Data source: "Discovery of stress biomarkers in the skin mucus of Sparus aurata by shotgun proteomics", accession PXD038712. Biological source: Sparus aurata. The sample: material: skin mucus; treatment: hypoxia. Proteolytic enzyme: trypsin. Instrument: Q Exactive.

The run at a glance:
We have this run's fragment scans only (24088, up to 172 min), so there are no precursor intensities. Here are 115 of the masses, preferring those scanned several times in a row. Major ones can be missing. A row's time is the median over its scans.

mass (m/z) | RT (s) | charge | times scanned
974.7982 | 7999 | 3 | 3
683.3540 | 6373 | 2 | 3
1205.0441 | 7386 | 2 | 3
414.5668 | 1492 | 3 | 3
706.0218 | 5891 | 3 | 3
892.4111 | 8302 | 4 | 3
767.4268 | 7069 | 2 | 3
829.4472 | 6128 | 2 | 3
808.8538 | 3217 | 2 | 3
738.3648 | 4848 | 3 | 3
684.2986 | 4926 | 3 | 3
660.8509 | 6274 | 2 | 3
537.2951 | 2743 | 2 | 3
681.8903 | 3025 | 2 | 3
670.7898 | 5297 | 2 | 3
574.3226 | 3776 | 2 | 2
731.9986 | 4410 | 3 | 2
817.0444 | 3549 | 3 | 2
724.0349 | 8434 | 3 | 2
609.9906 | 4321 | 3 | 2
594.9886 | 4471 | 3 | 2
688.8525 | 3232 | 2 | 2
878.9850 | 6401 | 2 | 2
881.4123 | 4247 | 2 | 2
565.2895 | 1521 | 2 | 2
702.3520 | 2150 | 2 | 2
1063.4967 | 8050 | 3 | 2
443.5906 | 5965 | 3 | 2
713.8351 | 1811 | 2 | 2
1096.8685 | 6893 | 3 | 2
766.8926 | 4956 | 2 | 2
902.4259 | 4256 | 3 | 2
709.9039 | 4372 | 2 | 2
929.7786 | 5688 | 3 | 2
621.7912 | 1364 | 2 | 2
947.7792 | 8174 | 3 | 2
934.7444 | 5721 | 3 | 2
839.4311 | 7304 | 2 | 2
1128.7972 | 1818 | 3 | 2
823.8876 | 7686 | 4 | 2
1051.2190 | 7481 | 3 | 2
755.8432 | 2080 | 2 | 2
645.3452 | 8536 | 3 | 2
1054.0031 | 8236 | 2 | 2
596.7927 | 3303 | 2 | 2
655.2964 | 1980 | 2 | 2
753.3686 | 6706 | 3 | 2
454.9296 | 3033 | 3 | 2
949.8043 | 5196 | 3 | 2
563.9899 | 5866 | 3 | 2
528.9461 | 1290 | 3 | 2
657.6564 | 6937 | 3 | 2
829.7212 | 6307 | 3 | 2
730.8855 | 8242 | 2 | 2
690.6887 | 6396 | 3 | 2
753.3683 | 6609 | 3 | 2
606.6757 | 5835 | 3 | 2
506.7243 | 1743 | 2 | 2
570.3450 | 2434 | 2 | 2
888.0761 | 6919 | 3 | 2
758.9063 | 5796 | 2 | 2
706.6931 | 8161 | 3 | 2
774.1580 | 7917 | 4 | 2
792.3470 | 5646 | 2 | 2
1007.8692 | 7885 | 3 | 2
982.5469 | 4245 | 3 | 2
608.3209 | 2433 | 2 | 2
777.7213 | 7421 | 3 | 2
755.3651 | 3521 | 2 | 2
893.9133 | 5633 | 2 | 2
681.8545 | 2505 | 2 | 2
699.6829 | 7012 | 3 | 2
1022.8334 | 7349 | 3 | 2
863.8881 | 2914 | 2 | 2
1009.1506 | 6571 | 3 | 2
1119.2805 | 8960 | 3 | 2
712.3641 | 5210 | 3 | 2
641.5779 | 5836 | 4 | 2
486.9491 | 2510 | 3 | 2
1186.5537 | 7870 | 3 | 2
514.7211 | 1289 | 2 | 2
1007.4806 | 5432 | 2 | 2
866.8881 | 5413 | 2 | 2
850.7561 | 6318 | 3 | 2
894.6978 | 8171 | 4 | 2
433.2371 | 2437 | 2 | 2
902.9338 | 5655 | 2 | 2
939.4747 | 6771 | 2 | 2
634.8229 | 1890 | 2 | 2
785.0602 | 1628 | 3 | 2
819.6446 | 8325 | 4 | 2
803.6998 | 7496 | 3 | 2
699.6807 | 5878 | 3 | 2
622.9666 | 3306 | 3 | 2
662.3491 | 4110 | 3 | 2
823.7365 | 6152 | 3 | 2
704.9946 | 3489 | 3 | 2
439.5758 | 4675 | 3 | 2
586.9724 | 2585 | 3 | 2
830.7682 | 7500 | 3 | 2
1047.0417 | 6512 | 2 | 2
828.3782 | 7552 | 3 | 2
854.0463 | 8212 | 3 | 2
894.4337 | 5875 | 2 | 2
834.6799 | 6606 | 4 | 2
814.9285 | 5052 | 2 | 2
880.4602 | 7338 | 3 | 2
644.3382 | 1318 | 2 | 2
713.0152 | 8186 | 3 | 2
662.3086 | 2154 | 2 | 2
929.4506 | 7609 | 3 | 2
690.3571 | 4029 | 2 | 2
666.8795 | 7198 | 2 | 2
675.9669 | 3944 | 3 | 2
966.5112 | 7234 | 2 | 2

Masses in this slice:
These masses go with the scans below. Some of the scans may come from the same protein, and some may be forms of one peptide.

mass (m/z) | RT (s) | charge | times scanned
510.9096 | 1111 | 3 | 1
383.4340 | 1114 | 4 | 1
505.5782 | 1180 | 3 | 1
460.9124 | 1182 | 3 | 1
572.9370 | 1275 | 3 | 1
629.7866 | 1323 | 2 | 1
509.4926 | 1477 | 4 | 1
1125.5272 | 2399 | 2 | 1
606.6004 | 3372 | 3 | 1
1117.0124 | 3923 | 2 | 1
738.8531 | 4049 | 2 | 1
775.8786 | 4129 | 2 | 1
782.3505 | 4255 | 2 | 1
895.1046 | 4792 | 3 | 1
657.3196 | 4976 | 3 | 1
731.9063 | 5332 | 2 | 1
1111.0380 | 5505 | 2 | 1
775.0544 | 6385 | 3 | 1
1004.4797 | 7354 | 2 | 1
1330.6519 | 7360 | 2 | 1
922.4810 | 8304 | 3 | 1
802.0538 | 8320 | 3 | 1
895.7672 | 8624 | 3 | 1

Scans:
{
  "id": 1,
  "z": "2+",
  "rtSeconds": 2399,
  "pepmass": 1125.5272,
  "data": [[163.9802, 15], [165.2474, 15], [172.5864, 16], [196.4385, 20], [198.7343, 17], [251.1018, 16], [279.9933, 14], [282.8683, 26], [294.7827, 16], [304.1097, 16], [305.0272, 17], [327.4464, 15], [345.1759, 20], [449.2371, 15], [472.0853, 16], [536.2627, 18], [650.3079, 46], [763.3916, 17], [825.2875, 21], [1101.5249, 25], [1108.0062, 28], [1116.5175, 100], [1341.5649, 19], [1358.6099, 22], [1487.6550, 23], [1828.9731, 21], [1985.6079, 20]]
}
Fragment matches: 449.2371 is y4, 536.2627 is y5, 650.3079 is y6, 763.3916 is y7, 1101.5249 is b9, 1358.6099 is b11, 1487.6550 is b12, 345.1759 is y3-NH3, 1116.5175 is precursor-H2O^2
Peptide call: QTQTERDELQEEINSSNTK, probability 0.90

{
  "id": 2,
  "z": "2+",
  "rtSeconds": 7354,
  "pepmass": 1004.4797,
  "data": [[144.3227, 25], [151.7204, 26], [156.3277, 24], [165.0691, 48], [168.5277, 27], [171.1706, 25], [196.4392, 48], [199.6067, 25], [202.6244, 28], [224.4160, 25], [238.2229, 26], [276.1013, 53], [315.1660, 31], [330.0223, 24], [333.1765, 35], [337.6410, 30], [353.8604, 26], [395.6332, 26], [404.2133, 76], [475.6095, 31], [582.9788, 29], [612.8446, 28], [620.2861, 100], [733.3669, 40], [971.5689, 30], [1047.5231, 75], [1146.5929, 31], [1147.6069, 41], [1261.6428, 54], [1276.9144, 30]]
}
Fragment matches: 333.1765 is y3, 404.2133 is y4, 620.2861 is y6, 733.3669 is y7, 1047.5231 is y10, 1146.5929 is y11, 276.1013 is b2, 315.1660 is y3-H2O
Peptide call: M[Oxidation]QTELENVNSLLSEAEGK, probability 0.90

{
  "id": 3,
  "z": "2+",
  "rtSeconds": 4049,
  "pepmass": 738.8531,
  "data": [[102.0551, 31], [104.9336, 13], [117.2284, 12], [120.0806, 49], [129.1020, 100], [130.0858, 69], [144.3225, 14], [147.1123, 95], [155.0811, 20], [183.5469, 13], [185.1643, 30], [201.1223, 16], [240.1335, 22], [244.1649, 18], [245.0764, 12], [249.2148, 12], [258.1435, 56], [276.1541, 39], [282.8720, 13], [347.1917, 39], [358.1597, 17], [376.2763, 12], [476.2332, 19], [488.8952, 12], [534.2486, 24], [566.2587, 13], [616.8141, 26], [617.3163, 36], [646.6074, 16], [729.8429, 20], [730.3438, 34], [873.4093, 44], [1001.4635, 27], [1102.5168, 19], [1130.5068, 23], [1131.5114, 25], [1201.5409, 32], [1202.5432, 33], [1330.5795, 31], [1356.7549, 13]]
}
Fragment matches: 147.1123 is y1, 276.1541 is y2, 347.1917 is y3, 476.2332 is y4, 616.8141 is y10^2, 245.0764 is b2, 358.1597 is b3, 873.4093 is b7, 1001.4635 is b8, 1130.5068 is b9, 1201.5409 is b10, 1330.5795 is b11, 129.1020 is y1-H2O, 130.0858 is y1-NH3, 258.1435 is y2-H2O, 1102.5168 is y9-NH3, 102.0551 is a1, 729.8429 is precursor-H2O^2, 730.3438 is precursor-NH3^2, 617.3163 is y10^2 iso1, 1131.5114 is b9 iso1, 1202.5432 is b10 iso1
Peptide call: EDIERMVQEAEK, probability 0.99

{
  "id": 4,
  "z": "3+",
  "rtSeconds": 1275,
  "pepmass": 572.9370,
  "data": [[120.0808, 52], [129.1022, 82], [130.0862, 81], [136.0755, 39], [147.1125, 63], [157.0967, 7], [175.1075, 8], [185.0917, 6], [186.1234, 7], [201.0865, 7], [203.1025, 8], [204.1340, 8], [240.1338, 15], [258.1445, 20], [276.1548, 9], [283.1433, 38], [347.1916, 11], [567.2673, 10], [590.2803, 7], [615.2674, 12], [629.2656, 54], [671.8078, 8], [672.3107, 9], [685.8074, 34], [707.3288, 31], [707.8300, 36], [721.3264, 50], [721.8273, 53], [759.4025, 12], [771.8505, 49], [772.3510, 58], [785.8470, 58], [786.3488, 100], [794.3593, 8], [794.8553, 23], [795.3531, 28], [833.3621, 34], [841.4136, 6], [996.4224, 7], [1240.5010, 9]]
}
Fragment matches: 147.1125 is y1, 276.1548 is y2, 347.1916 is y3, 629.2656 is b10^2, 685.8074 is b11^2, 721.3264 is b12^2, 785.8470 is b13^2, 129.1022 is y1-H2O, 130.0862 is y1-NH3, 258.1445 is y2-H2O, 1240.5010 is b10-NH3, 721.8273 is b12^2 iso1, 786.3488 is b13^2 iso1
Peptide call: C[Pyro-carbamidomethyl]GETERQRQELAEK, probability 0.35; else another sequence or form, probability 0.65

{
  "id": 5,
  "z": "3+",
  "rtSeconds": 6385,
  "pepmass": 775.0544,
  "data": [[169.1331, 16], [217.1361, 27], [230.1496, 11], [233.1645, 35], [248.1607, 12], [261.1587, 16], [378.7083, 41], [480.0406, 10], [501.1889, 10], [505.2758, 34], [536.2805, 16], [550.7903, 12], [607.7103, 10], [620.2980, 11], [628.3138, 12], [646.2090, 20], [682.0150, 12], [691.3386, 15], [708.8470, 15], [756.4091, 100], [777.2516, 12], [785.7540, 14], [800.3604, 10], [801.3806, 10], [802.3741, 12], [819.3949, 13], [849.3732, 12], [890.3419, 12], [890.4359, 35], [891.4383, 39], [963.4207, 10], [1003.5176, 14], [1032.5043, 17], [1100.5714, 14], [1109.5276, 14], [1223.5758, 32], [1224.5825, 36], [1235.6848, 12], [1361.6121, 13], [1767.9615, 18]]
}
Fragment matches: 248.1607 is y2, 505.2758 is y4, 620.2980 is y5, 691.3386 is y6, 819.3949 is y7, 890.4359 is y8, 1003.5176 is y9, 1100.5714 is y10, 550.7903 is y10^2, 261.1587 is b2, 1109.5276 is b10, 1223.5758 is b11, 230.1496 is y2-H2O, 801.3806 is y7-H2O, 802.3741 is y7-NH3, 708.8470 is b13-NH3^2, 233.1645 is a2, 891.4383 is y8 iso1, 1224.5825 is b11 iso1
Peptide call: FLYGDRSGVNNPLAQADWATK, probability 0.99

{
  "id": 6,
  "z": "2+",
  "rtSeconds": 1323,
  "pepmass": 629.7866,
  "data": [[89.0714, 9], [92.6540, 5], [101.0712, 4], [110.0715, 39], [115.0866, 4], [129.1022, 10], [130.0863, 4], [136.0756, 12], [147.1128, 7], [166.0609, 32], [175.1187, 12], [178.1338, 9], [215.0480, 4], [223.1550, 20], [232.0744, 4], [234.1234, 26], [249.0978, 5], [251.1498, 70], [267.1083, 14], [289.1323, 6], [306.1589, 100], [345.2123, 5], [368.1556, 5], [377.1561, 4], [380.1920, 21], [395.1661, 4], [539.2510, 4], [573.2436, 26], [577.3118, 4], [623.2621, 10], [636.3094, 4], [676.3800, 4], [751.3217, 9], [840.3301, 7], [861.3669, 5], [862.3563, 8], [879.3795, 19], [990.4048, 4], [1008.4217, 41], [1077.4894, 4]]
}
Fragment matches: 175.1187 is y1, 306.1589 is y2, 623.2621 is y5, 751.3217 is y6, 879.3795 is y7, 1008.4217 is y8, 573.2436 is y9^2, 251.1498 is b2, 380.1920 is b3, 636.3094 is b5, 289.1323 is y2-NH3, 861.3669 is y7-H2O, 862.3563 is y7-NH3, 990.4048 is y8-H2O, 223.1550 is a2, 249.0978 is internal HE-H2O, 267.1083 is internal HE, 377.1561 is internal HEQ-H2O, 395.1661 is internal HEQ, 101.0712 is Q immonium, 110.0715 is H immonium
Peptide call: LHEQQMADMR, probability 0.99

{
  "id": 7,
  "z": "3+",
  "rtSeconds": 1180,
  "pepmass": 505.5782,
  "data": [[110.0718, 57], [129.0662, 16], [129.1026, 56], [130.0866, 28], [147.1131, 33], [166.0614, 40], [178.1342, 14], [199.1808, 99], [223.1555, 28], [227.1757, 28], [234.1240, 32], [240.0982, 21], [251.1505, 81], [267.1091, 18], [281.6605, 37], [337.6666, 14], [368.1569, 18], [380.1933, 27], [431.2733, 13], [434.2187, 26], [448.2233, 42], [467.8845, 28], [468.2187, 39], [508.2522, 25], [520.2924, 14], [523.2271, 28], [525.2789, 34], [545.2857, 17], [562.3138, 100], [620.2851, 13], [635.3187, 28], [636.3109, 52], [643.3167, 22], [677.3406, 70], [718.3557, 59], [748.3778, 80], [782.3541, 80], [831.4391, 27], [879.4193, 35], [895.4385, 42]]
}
Compared with scan 6, the neutral mass is about 256.15 Da heavier. Shared peaks include scan 6's b2, b3 and b5. Shifted by that mass: scan 6's y1 to 431.2733 (y3 here), y2 to 562.3138 (y4 here), y5 to 879.4193 (y7 here).
Fragment matches: 147.1131 is y1, 431.2733 is y3, 562.3138 is y4, 281.6605 is y4^2, 677.3406 is y5, 748.3778 is y6, 879.4193 is y7, 467.8845 is y11^3, 251.1505 is b2, 380.1933 is b3, 508.2522 is b4, 636.3109 is b5, 129.1026 is y1-H2O, 130.0866 is y1-NH3, 545.2857 is y4-NH3, 223.1555 is a2, 267.1091 is internal HE, 523.2271 is internal HEQQ, 110.0718 is H immonium, 468.2187 is y11^3 iso1
Peptide call: LHEQQMADMRQK, probability 0.99

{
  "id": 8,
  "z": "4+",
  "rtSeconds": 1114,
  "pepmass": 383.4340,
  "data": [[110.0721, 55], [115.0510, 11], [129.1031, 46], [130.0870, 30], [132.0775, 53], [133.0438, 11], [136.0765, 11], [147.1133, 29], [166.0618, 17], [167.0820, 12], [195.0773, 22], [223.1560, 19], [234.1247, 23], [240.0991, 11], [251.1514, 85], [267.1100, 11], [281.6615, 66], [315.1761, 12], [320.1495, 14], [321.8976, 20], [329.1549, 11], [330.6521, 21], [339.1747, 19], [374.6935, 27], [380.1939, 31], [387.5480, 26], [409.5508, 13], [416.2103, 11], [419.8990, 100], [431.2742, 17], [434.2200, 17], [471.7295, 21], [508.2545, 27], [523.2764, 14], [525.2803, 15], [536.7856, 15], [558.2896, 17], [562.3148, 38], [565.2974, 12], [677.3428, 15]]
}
Relative to scan 7, this peptide measures about 15.99 Da heavier. The peaks in common include scan 7's b2, b3, b4, y1, y3, y4, y4^2 and y5.
Fragment matches: 147.1133 is y1, 431.2742 is y3, 562.3148 is y4, 281.6615 is y4^2, 677.3428 is y5, 339.1747 is y5^2, 374.6935 is y6^2, 251.1514 is b2, 380.1939 is b3, 508.2545 is b4, 129.1031 is y1-H2O, 130.0870 is y1-NH3, 223.1560 is a2, 267.1100 is internal HE, 416.2103 is internal MRQ, 110.0721 is H immonium
Peptide call: LHEQQM[Oxidation]ADMRQK, probability 0.99

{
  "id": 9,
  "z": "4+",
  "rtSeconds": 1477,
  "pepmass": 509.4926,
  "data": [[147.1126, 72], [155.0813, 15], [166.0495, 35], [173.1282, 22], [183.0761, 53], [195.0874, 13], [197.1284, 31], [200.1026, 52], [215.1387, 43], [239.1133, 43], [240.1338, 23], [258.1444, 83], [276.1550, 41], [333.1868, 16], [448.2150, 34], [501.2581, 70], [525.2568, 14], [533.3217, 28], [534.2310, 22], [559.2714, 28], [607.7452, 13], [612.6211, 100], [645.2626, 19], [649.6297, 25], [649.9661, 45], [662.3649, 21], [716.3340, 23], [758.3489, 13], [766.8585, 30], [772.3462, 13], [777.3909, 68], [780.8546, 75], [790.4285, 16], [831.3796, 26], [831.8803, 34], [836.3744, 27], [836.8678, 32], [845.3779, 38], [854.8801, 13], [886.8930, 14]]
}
Fragment matches: 147.1126 is y1, 276.1550 is y2, 612.6211 is y15^3, 200.1026 is b2, 258.1444 is y2-H2O, 836.3744 is y14-NH3^2, 183.0761 is b2-NH3, 534.2310 is internal FDRD
Peptide call: AQFDRDLQARDEQGEEK, probability 0.90

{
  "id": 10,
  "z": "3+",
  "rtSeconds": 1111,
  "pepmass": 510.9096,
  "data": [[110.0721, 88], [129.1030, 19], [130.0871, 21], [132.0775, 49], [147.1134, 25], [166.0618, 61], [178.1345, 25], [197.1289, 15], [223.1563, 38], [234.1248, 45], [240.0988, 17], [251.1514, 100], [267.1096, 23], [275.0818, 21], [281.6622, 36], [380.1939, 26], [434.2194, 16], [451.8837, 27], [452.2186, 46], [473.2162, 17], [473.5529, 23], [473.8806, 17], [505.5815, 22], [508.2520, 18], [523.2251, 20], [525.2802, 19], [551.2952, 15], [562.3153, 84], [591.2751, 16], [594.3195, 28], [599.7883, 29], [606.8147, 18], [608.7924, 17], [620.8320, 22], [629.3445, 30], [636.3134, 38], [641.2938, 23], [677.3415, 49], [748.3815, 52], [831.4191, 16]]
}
Same neutral mass as scan 8, at another charge and at about the same time. Shared peaks include that scan's b2, b3, b4, y1, y4, y4^2 and y5.
Fragment matches: 147.1134 is y1, 562.3153 is y4, 281.6622 is y4^2, 677.3415 is y5, 748.3815 is y6, 473.2162 is y11^3, 251.1514 is b2, 380.1939 is b3, 508.2520 is b4, 636.3134 is b5, 129.1030 is y1-H2O, 130.0871 is y1-NH3, 831.4191 is y7-CH4SO, 223.1563 is a2, 267.1096 is internal HE, 523.2251 is internal HEQQ, 110.0721 is H immonium, 473.5529 is y11^3 iso1
Peptide call: LHEQQM[Oxidation]ADMRQK, probability 0.99

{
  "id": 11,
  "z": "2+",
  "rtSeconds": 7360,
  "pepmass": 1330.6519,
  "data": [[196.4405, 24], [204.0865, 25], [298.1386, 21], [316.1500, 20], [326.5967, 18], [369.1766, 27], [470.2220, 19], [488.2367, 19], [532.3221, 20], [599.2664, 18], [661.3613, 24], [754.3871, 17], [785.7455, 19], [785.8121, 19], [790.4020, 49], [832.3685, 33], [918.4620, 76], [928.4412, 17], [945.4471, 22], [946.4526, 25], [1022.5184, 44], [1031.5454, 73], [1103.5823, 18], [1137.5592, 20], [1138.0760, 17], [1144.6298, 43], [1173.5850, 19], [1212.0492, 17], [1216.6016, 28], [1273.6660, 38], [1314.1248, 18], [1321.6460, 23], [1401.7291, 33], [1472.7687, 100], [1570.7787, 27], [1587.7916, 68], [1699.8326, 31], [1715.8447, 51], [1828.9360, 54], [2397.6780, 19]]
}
Fragment matches: 532.3221 is y4, 661.3613 is y5, 790.4020 is y6, 918.4620 is y7, 1031.5454 is y8, 1144.6298 is y9, 1273.6660 is y10, 1401.7291 is y11, 1472.7687 is y12, 1587.7916 is y13, 1715.8447 is y14, 1828.9360 is y15, 1022.5184 is y17^2, 1137.5592 is y19^2, 1216.6016 is y21^2, 316.1500 is b3, 488.2367 is b5, 832.3685 is b8, 945.4471 is b9, 1570.7787 is y13-NH3, 298.1386 is b3-H2O, 369.1766 is b4-H2O, 470.2220 is b5-H2O, 599.2664 is b6-H2O, 1321.6460 is precursor-H2O^2, 946.4526 is b9 iso1
Peptide call: DLSATESQLQDAQELLQEETRQK, probability 0.99

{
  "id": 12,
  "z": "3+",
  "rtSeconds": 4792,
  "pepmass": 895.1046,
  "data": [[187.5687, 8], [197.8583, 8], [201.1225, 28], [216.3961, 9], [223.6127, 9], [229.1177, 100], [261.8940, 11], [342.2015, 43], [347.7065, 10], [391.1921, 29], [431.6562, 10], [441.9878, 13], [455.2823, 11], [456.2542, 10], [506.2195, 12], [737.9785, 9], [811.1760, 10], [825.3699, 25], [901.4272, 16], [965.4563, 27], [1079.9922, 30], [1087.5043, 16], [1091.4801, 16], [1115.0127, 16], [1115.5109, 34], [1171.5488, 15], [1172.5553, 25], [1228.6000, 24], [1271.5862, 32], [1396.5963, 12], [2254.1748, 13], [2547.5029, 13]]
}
Fragment matches: 391.1921 is y3, 506.2195 is y4, 825.3699 is y7, 1087.5043 is y9, 1271.5862 is y11, 1115.0127 is y20^2, 1171.5488 is y21^2, 229.1177 is b2, 342.2015 is b3, 455.2823 is b4, 201.1225 is a2, 456.2542 is internal RTTP, 1115.5109 is y20^2 iso1
Peptide call: VEIIANDQGNRTTPSYVAFTDSER, probability 0.90

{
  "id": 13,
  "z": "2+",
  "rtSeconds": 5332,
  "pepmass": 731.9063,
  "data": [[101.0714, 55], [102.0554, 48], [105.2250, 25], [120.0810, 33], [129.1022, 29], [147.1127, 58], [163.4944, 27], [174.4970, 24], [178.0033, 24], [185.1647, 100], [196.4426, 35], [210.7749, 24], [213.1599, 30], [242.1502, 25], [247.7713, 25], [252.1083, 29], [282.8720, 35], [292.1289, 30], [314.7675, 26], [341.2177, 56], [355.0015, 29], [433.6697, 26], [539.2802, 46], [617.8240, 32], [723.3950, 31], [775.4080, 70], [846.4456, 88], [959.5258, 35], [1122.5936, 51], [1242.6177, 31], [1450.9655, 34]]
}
Fragment matches: 147.1127 is y1, 539.2802 is y5, 775.4080 is y7, 846.4456 is y8, 959.5258 is y9, 1122.5936 is y10, 213.1599 is b2, 341.2177 is b3, 129.1022 is y1-H2O, 185.1647 is a2, 723.3950 is precursor-NH3^2, 242.1502 is internal IQ, 292.1289 is internal QY, 101.0714 is Q immonium, 120.0810 is F immonium
Peptide call: VIQYLAHVASSFK, probability 0.99

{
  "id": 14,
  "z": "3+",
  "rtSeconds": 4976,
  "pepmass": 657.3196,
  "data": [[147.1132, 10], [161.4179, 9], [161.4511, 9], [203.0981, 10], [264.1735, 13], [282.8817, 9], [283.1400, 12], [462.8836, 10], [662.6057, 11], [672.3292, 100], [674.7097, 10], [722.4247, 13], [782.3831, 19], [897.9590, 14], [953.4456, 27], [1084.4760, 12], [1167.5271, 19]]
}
Fragment matches: 147.1132 is y1, 672.3292 is y6, 782.3831 is b6, 953.4456 is b8, 1084.4760 is b9, 1167.5271 is b10-H2O, 283.1400 is internal PGQ
Peptide call: YRFLSN[Deamidated]GNMTIPGQQDK, probability 0.85; else another sequence or form, probability 0.15

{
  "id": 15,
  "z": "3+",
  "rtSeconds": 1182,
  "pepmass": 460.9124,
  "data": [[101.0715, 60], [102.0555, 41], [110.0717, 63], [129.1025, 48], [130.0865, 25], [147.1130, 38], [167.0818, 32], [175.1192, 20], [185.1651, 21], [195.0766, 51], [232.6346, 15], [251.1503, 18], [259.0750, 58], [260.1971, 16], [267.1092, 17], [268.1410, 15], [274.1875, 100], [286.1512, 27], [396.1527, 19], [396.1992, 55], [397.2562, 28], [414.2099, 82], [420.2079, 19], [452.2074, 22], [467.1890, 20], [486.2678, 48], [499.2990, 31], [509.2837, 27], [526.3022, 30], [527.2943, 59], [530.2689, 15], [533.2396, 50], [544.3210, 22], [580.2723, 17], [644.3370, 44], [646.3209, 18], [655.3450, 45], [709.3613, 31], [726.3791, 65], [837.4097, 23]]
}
Fragment matches: 147.1130 is y1, 260.1971 is y2, 397.2562 is y3, 526.3022 is y4, 286.1512 is b2, 414.2099 is b3, 527.2943 is b4, 129.1025 is y1-H2O, 130.0865 is y1-NH3, 268.1410 is b2-H2O, 396.1992 is b3-H2O, 509.2837 is b4-H2O, 709.3613 is b6-NH3, 102.0555 is a1, 499.2990 is a4, 251.1503 is internal HL, 267.1092 is internal EH, 396.1527 is internal EEH, 467.1890 is internal AEEH, 101.0715 is Q immonium, 110.0717 is H immonium
Peptide call: ERQLQAEEHLK, probability 0.99

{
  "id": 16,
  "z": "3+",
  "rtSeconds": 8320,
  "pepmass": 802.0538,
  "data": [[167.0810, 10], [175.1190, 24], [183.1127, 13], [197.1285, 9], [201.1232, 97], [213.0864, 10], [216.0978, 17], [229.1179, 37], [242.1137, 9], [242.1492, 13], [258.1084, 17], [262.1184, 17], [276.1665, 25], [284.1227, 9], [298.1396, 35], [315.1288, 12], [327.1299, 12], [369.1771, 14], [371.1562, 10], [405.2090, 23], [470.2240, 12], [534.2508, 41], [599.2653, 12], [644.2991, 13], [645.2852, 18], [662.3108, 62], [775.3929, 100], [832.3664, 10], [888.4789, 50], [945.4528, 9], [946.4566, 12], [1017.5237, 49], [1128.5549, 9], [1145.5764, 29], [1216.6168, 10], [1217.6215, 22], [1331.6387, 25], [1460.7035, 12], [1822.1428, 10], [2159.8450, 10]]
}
Compared with scan 11, this peptide measures about 256.15 Da lighter. Shared peaks include that scan's b8 and b9. Moved by the same mass: scan 11's y4 to 276.1665 (y2 here), y5 to 405.2090 (y3 here), y6 to 534.2508 (y4 here), y7 to 662.3108 (y5 here), y8 to 775.3929 (y6 here).
Fragment matches: 175.1190 is y1, 276.1665 is y2, 405.2090 is y3, 534.2508 is y4, 662.3108 is y5, 775.3929 is y6, 888.4789 is y7, 1017.5237 is y8, 1145.5764 is y9, 1216.6168 is y10, 1331.6387 is y11, 229.1179 is b2, 832.3664 is b8, 945.4528 is b9, 644.2991 is y5-H2O, 645.2852 is y5-NH3, 1128.5549 is y9-NH3, 298.1396 is b3-H2O, 369.1771 is b4-H2O, 470.2240 is b5-H2O, 599.2653 is b6-H2O, 201.1232 is a2, 216.0978 is internal SQ, 242.1492 is internal QL, 258.1084 is internal QE, 315.1288 is internal QDA
Peptide call: DLSATESQLQDAQELLQEETR, probability 0.99

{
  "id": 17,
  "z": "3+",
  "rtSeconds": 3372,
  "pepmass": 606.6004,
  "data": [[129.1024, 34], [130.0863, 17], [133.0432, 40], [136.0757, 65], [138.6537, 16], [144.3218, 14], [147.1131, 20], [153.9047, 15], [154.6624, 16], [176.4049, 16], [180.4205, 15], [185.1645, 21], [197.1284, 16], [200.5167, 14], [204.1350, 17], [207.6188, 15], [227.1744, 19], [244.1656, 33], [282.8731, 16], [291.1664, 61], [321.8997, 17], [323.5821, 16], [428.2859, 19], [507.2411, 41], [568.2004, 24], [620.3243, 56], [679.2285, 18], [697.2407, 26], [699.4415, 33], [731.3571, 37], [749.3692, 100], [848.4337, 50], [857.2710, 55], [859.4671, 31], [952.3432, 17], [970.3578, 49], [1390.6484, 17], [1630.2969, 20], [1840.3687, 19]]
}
Fragment matches: 147.1131 is y1, 204.1350 is y2, 291.1664 is y3, 507.2411 is y5, 620.3243 is y6, 749.3692 is y7, 848.4337 is y8, 568.2004 is b5, 697.2407 is b6, 857.2710 is b7, 970.3578 is b8, 129.1024 is y1-H2O, 130.0863 is y1-NH3, 731.3571 is y7-H2O, 679.2285 is b6-H2O, 952.3432 is b8-H2O, 133.0432 is C(cam) immonium
Peptide call: EEHGDEC[Carbamidomethyl]LVELTDSGK, probability 0.99

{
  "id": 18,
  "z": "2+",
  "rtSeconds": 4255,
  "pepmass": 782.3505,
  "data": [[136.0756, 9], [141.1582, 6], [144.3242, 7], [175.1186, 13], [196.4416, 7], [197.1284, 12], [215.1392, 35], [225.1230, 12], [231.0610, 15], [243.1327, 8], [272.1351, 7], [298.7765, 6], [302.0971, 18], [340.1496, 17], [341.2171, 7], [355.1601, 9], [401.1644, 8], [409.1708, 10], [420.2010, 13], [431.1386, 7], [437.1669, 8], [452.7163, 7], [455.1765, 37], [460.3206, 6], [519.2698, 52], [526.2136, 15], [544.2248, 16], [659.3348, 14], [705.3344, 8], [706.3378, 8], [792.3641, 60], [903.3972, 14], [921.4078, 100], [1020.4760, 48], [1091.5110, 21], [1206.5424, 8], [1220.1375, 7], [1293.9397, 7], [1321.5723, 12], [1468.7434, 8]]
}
Fragment matches: 175.1186 is y1, 420.2010 is y3, 519.2698 is y4, 705.3344 is y6, 792.3641 is y7, 921.4078 is y8, 1020.4760 is y9, 1091.5110 is y10, 1206.5424 is y11, 1321.5723 is y12, 243.1327 is b2, 544.2248 is b5, 272.1351 is y2-NH3, 903.3972 is y8-H2O, 225.1230 is b2-H2O, 340.1496 is b3-H2O, 455.1765 is b4-H2O, 526.2136 is b5-H2O, 215.1392 is a2, 231.0610 is internal DD, 302.0971 is internal DDA, 401.1644 is internal DDAV
Peptide call: ELDDAVESADVMNR, probability 0.99

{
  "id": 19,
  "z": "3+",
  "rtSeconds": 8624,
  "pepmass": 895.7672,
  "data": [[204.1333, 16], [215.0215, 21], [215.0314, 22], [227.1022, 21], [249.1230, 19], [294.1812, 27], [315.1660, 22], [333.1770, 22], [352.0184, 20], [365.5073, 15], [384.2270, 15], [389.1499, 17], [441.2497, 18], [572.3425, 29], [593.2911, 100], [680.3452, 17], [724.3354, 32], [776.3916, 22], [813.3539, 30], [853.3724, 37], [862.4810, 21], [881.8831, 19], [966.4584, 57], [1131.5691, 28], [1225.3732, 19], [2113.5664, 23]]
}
Fragment matches: 204.1333 is y2, 333.1770 is y3, 593.2911 is y5, 724.3354 is y6, 853.3724 is y7, 966.4584 is y8, 315.1660 is y3-H2O, 776.3916 is b7-H2O, 227.1022 is internal PE, 249.1230 is internal TF, 572.3425 is internal PLTFI
Peptide call: TSFPLTFIPEANC[Carbamidomethyl]QILEMPYEGK, probability 0.90

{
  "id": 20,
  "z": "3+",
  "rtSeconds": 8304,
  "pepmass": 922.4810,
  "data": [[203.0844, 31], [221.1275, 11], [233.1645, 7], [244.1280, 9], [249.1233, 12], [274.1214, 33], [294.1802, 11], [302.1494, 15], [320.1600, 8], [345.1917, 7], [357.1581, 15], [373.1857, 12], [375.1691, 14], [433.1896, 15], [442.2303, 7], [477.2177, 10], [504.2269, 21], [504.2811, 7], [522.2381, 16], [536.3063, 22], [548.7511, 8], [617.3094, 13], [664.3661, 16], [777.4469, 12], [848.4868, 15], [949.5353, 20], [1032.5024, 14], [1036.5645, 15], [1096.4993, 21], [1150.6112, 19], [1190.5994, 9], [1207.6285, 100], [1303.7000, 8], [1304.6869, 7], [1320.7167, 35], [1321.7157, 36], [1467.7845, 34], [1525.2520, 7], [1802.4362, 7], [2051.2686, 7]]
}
Fragment matches: 1036.5645 is y8, 274.1214 is b2, 373.1857 is b3, 504.2269 is b4, 1207.6285 is b18-H2O^2, 345.1917 is a3
Peptide call: C[Carbamidomethyl]LVMWRRPEEWGKLIYQWVSK isolated at M+1, probability 0.35; else another sequence or form, probability 0.65

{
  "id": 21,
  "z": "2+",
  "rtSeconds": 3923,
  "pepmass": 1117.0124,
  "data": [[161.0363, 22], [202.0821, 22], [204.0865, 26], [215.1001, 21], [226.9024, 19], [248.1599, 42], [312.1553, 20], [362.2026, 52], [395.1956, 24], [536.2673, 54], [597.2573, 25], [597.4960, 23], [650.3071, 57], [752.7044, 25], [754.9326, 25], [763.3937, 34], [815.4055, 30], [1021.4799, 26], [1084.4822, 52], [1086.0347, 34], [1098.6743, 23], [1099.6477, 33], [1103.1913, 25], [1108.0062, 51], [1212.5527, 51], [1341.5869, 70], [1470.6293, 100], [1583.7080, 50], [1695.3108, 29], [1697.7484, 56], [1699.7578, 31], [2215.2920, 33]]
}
Relative to scan 1, this peptide measures about 17.03 Da lighter. Recurring here: that scan's y5, y6 and y7. Shifted by that mass: that scan's b9 to 1084.4822, b11 to 1341.5869, b12 to 1470.6293.
Fragment matches: 248.1599 is y2, 362.2026 is y3, 536.2673 is y5, 650.3071 is y6, 763.3937 is y7, 1021.4799 is y9, 1084.4822 is b9, 1212.5527 is b10, 1341.5869 is b11, 1470.6293 is b12, 1583.7080 is b13, 1697.7484 is b14, 1108.0062 is precursor-H2O^2, 202.0821 is internal NS
Peptide call: [Gln->pyro-Glu]-QTQTERDELQEEINSSNTK, probability 0.90

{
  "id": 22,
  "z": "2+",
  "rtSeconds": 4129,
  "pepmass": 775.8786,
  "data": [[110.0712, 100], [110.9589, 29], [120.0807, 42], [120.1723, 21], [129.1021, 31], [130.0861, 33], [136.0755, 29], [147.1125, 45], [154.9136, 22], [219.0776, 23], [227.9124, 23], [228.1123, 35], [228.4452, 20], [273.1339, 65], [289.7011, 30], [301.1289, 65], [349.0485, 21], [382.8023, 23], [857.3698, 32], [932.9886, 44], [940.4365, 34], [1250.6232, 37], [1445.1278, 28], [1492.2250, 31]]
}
Fragment matches: 147.1125 is y1, 1250.6232 is y11, 301.1289 is b2, 857.3698 is b7, 129.1021 is y1-H2O, 130.0861 is y1-NH3, 273.1339 is a2, 110.0712 is H immonium, 120.0807 is F immonium, 136.0755 is Y immonium
Peptide call: HYNAELESVDFVK, probability 0.90

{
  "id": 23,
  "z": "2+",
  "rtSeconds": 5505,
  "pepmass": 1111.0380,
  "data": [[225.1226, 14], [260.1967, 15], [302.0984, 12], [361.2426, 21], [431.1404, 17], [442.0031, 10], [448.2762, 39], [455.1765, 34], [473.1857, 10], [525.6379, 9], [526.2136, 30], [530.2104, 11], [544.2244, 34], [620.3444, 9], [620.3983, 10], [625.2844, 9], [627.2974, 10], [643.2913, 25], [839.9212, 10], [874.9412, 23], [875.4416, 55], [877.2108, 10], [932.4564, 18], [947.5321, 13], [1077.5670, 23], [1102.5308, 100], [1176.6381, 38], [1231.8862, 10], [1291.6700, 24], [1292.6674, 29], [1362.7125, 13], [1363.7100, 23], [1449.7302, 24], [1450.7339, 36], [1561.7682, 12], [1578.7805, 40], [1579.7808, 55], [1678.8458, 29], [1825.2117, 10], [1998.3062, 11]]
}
Against scan 18, the neutral mass is about 657.37 Da heavier. Shared peaks include scan 18's b5. Moved by the same mass: scan 18's y3 to 1077.5670 (y9 here), y4 to 1176.6381 (y10 here), y6 to 1362.7125 (y12 here), y7 to 1449.7302 (y13 here), y8 to 1578.7805 (y14 here).
Fragment matches: 260.1967 is y2, 361.2426 is y3, 448.2762 is y4, 1077.5670 is y9, 1176.6381 is y10, 1291.6700 is y11, 1362.7125 is y12, 1449.7302 is y13, 1578.7805 is y14, 874.9412 is y16^2, 932.4564 is y17^2, 473.1857 is b4, 544.2244 is b5, 643.2913 is b6, 225.1226 is b2-H2O, 455.1765 is b4-H2O, 526.2136 is b5-H2O, 625.2844 is b6-H2O, 1102.5308 is precursor-NH3^2, 302.0984 is internal DDA, 1292.6674 is y11 iso1, 1450.7339 is y13 iso1, 1579.7808 is y14 iso1
Peptide call: ELDDAVESADVMNREVSTLK, probability 0.99

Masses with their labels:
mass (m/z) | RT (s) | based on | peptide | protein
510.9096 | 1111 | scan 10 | LHEQQM[Oxidation]ADMRQK | MYH9
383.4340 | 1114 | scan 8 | LHEQQM[Oxidation]ADMRQK | MYH9
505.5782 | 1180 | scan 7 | LHEQQMADMRQK | MYH9
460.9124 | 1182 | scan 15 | ERQLQAEEHLK | MYH9
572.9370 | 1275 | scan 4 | C[Pyro-carbamidomethyl]GETERQRQELAEK (only a guess) | MYH9, if the peptide is right
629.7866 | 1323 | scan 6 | LHEQQMADMR | MYH9
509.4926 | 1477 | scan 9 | AQFDRDLQARDEQGEEK | MYH9
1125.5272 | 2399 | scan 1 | QTQTERDELQEEINSSNTK | MYH9
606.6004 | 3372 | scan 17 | EEHGDEC[Carbamidomethyl]LVELTDSGK | MYH9
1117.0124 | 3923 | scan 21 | [Gln->pyro-Glu]-QTQTERDELQEEINSSNTK | MYH9
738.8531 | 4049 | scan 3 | EDIERMVQEAEK | HSPA8
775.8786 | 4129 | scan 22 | HYNAELESVDFVK | Serpin B6 (A0A671Z396)
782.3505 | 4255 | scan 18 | ELDDAVESADVMNR | MYH9
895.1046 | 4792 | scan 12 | VEIIANDQGNRTTPSYVAFTDSER | HSPA8
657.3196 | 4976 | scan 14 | YRFLSN[Deamidated]GNMTIPGQQDK | MYH9
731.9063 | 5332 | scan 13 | VIQYLAHVASSFK | MYH9
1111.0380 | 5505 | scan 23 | ELDDAVESADVMNREVSTLK | MYH9
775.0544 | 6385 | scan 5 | FLYGDRSGVNNPLAQADWATK | MYH9
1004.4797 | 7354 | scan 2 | M[Oxidation]QTELENVNSLLSEAEGK | MYH9
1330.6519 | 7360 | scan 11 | DLSATESQLQDAQELLQEETRQK | MYH9
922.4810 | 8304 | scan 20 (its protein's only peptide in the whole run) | C[Carbamidomethyl]LVMWRRPEEWGKLIYQWVSK isolated at M+1 (only a guess) | VPS25, if the peptide is right (rests on one peptide)
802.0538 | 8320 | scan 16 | DLSATESQLQDAQELLQEETR | MYH9
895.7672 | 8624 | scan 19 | TSFPLTFIPEANC[Carbamidomethyl]QILEMPYEGK | a variant or close relative of Serpin B6 (A0A671Z396)

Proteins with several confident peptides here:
- Scans 1, 2, 5, 6, 7, 8, 9, 10, 11, 13, 14, 15, 16, 17, 18, 21 and 23: 14 peptides of Myosin-9 (MYH9, A0A671YFK1). These scans cover residues 7-27, 46-61, 185-197, 305-321, 863-873, 1186-1197, 1282-1299, 1306-1328, 1571-1587, 1702-1720 and 1903-1922 of its 1960 residues. Scan 4 may belong here too.
- Scans 3 and 12: 2 peptides of Heat shock protein 8 (HSPA8, A0A671U983). These scans cover residues 26-49 and 513-524 of its 665 residues.
- Scans 19 and 22: 2 peptides of Serpin B6 (LOC115569725, A0A671Z396) or of its close relatives.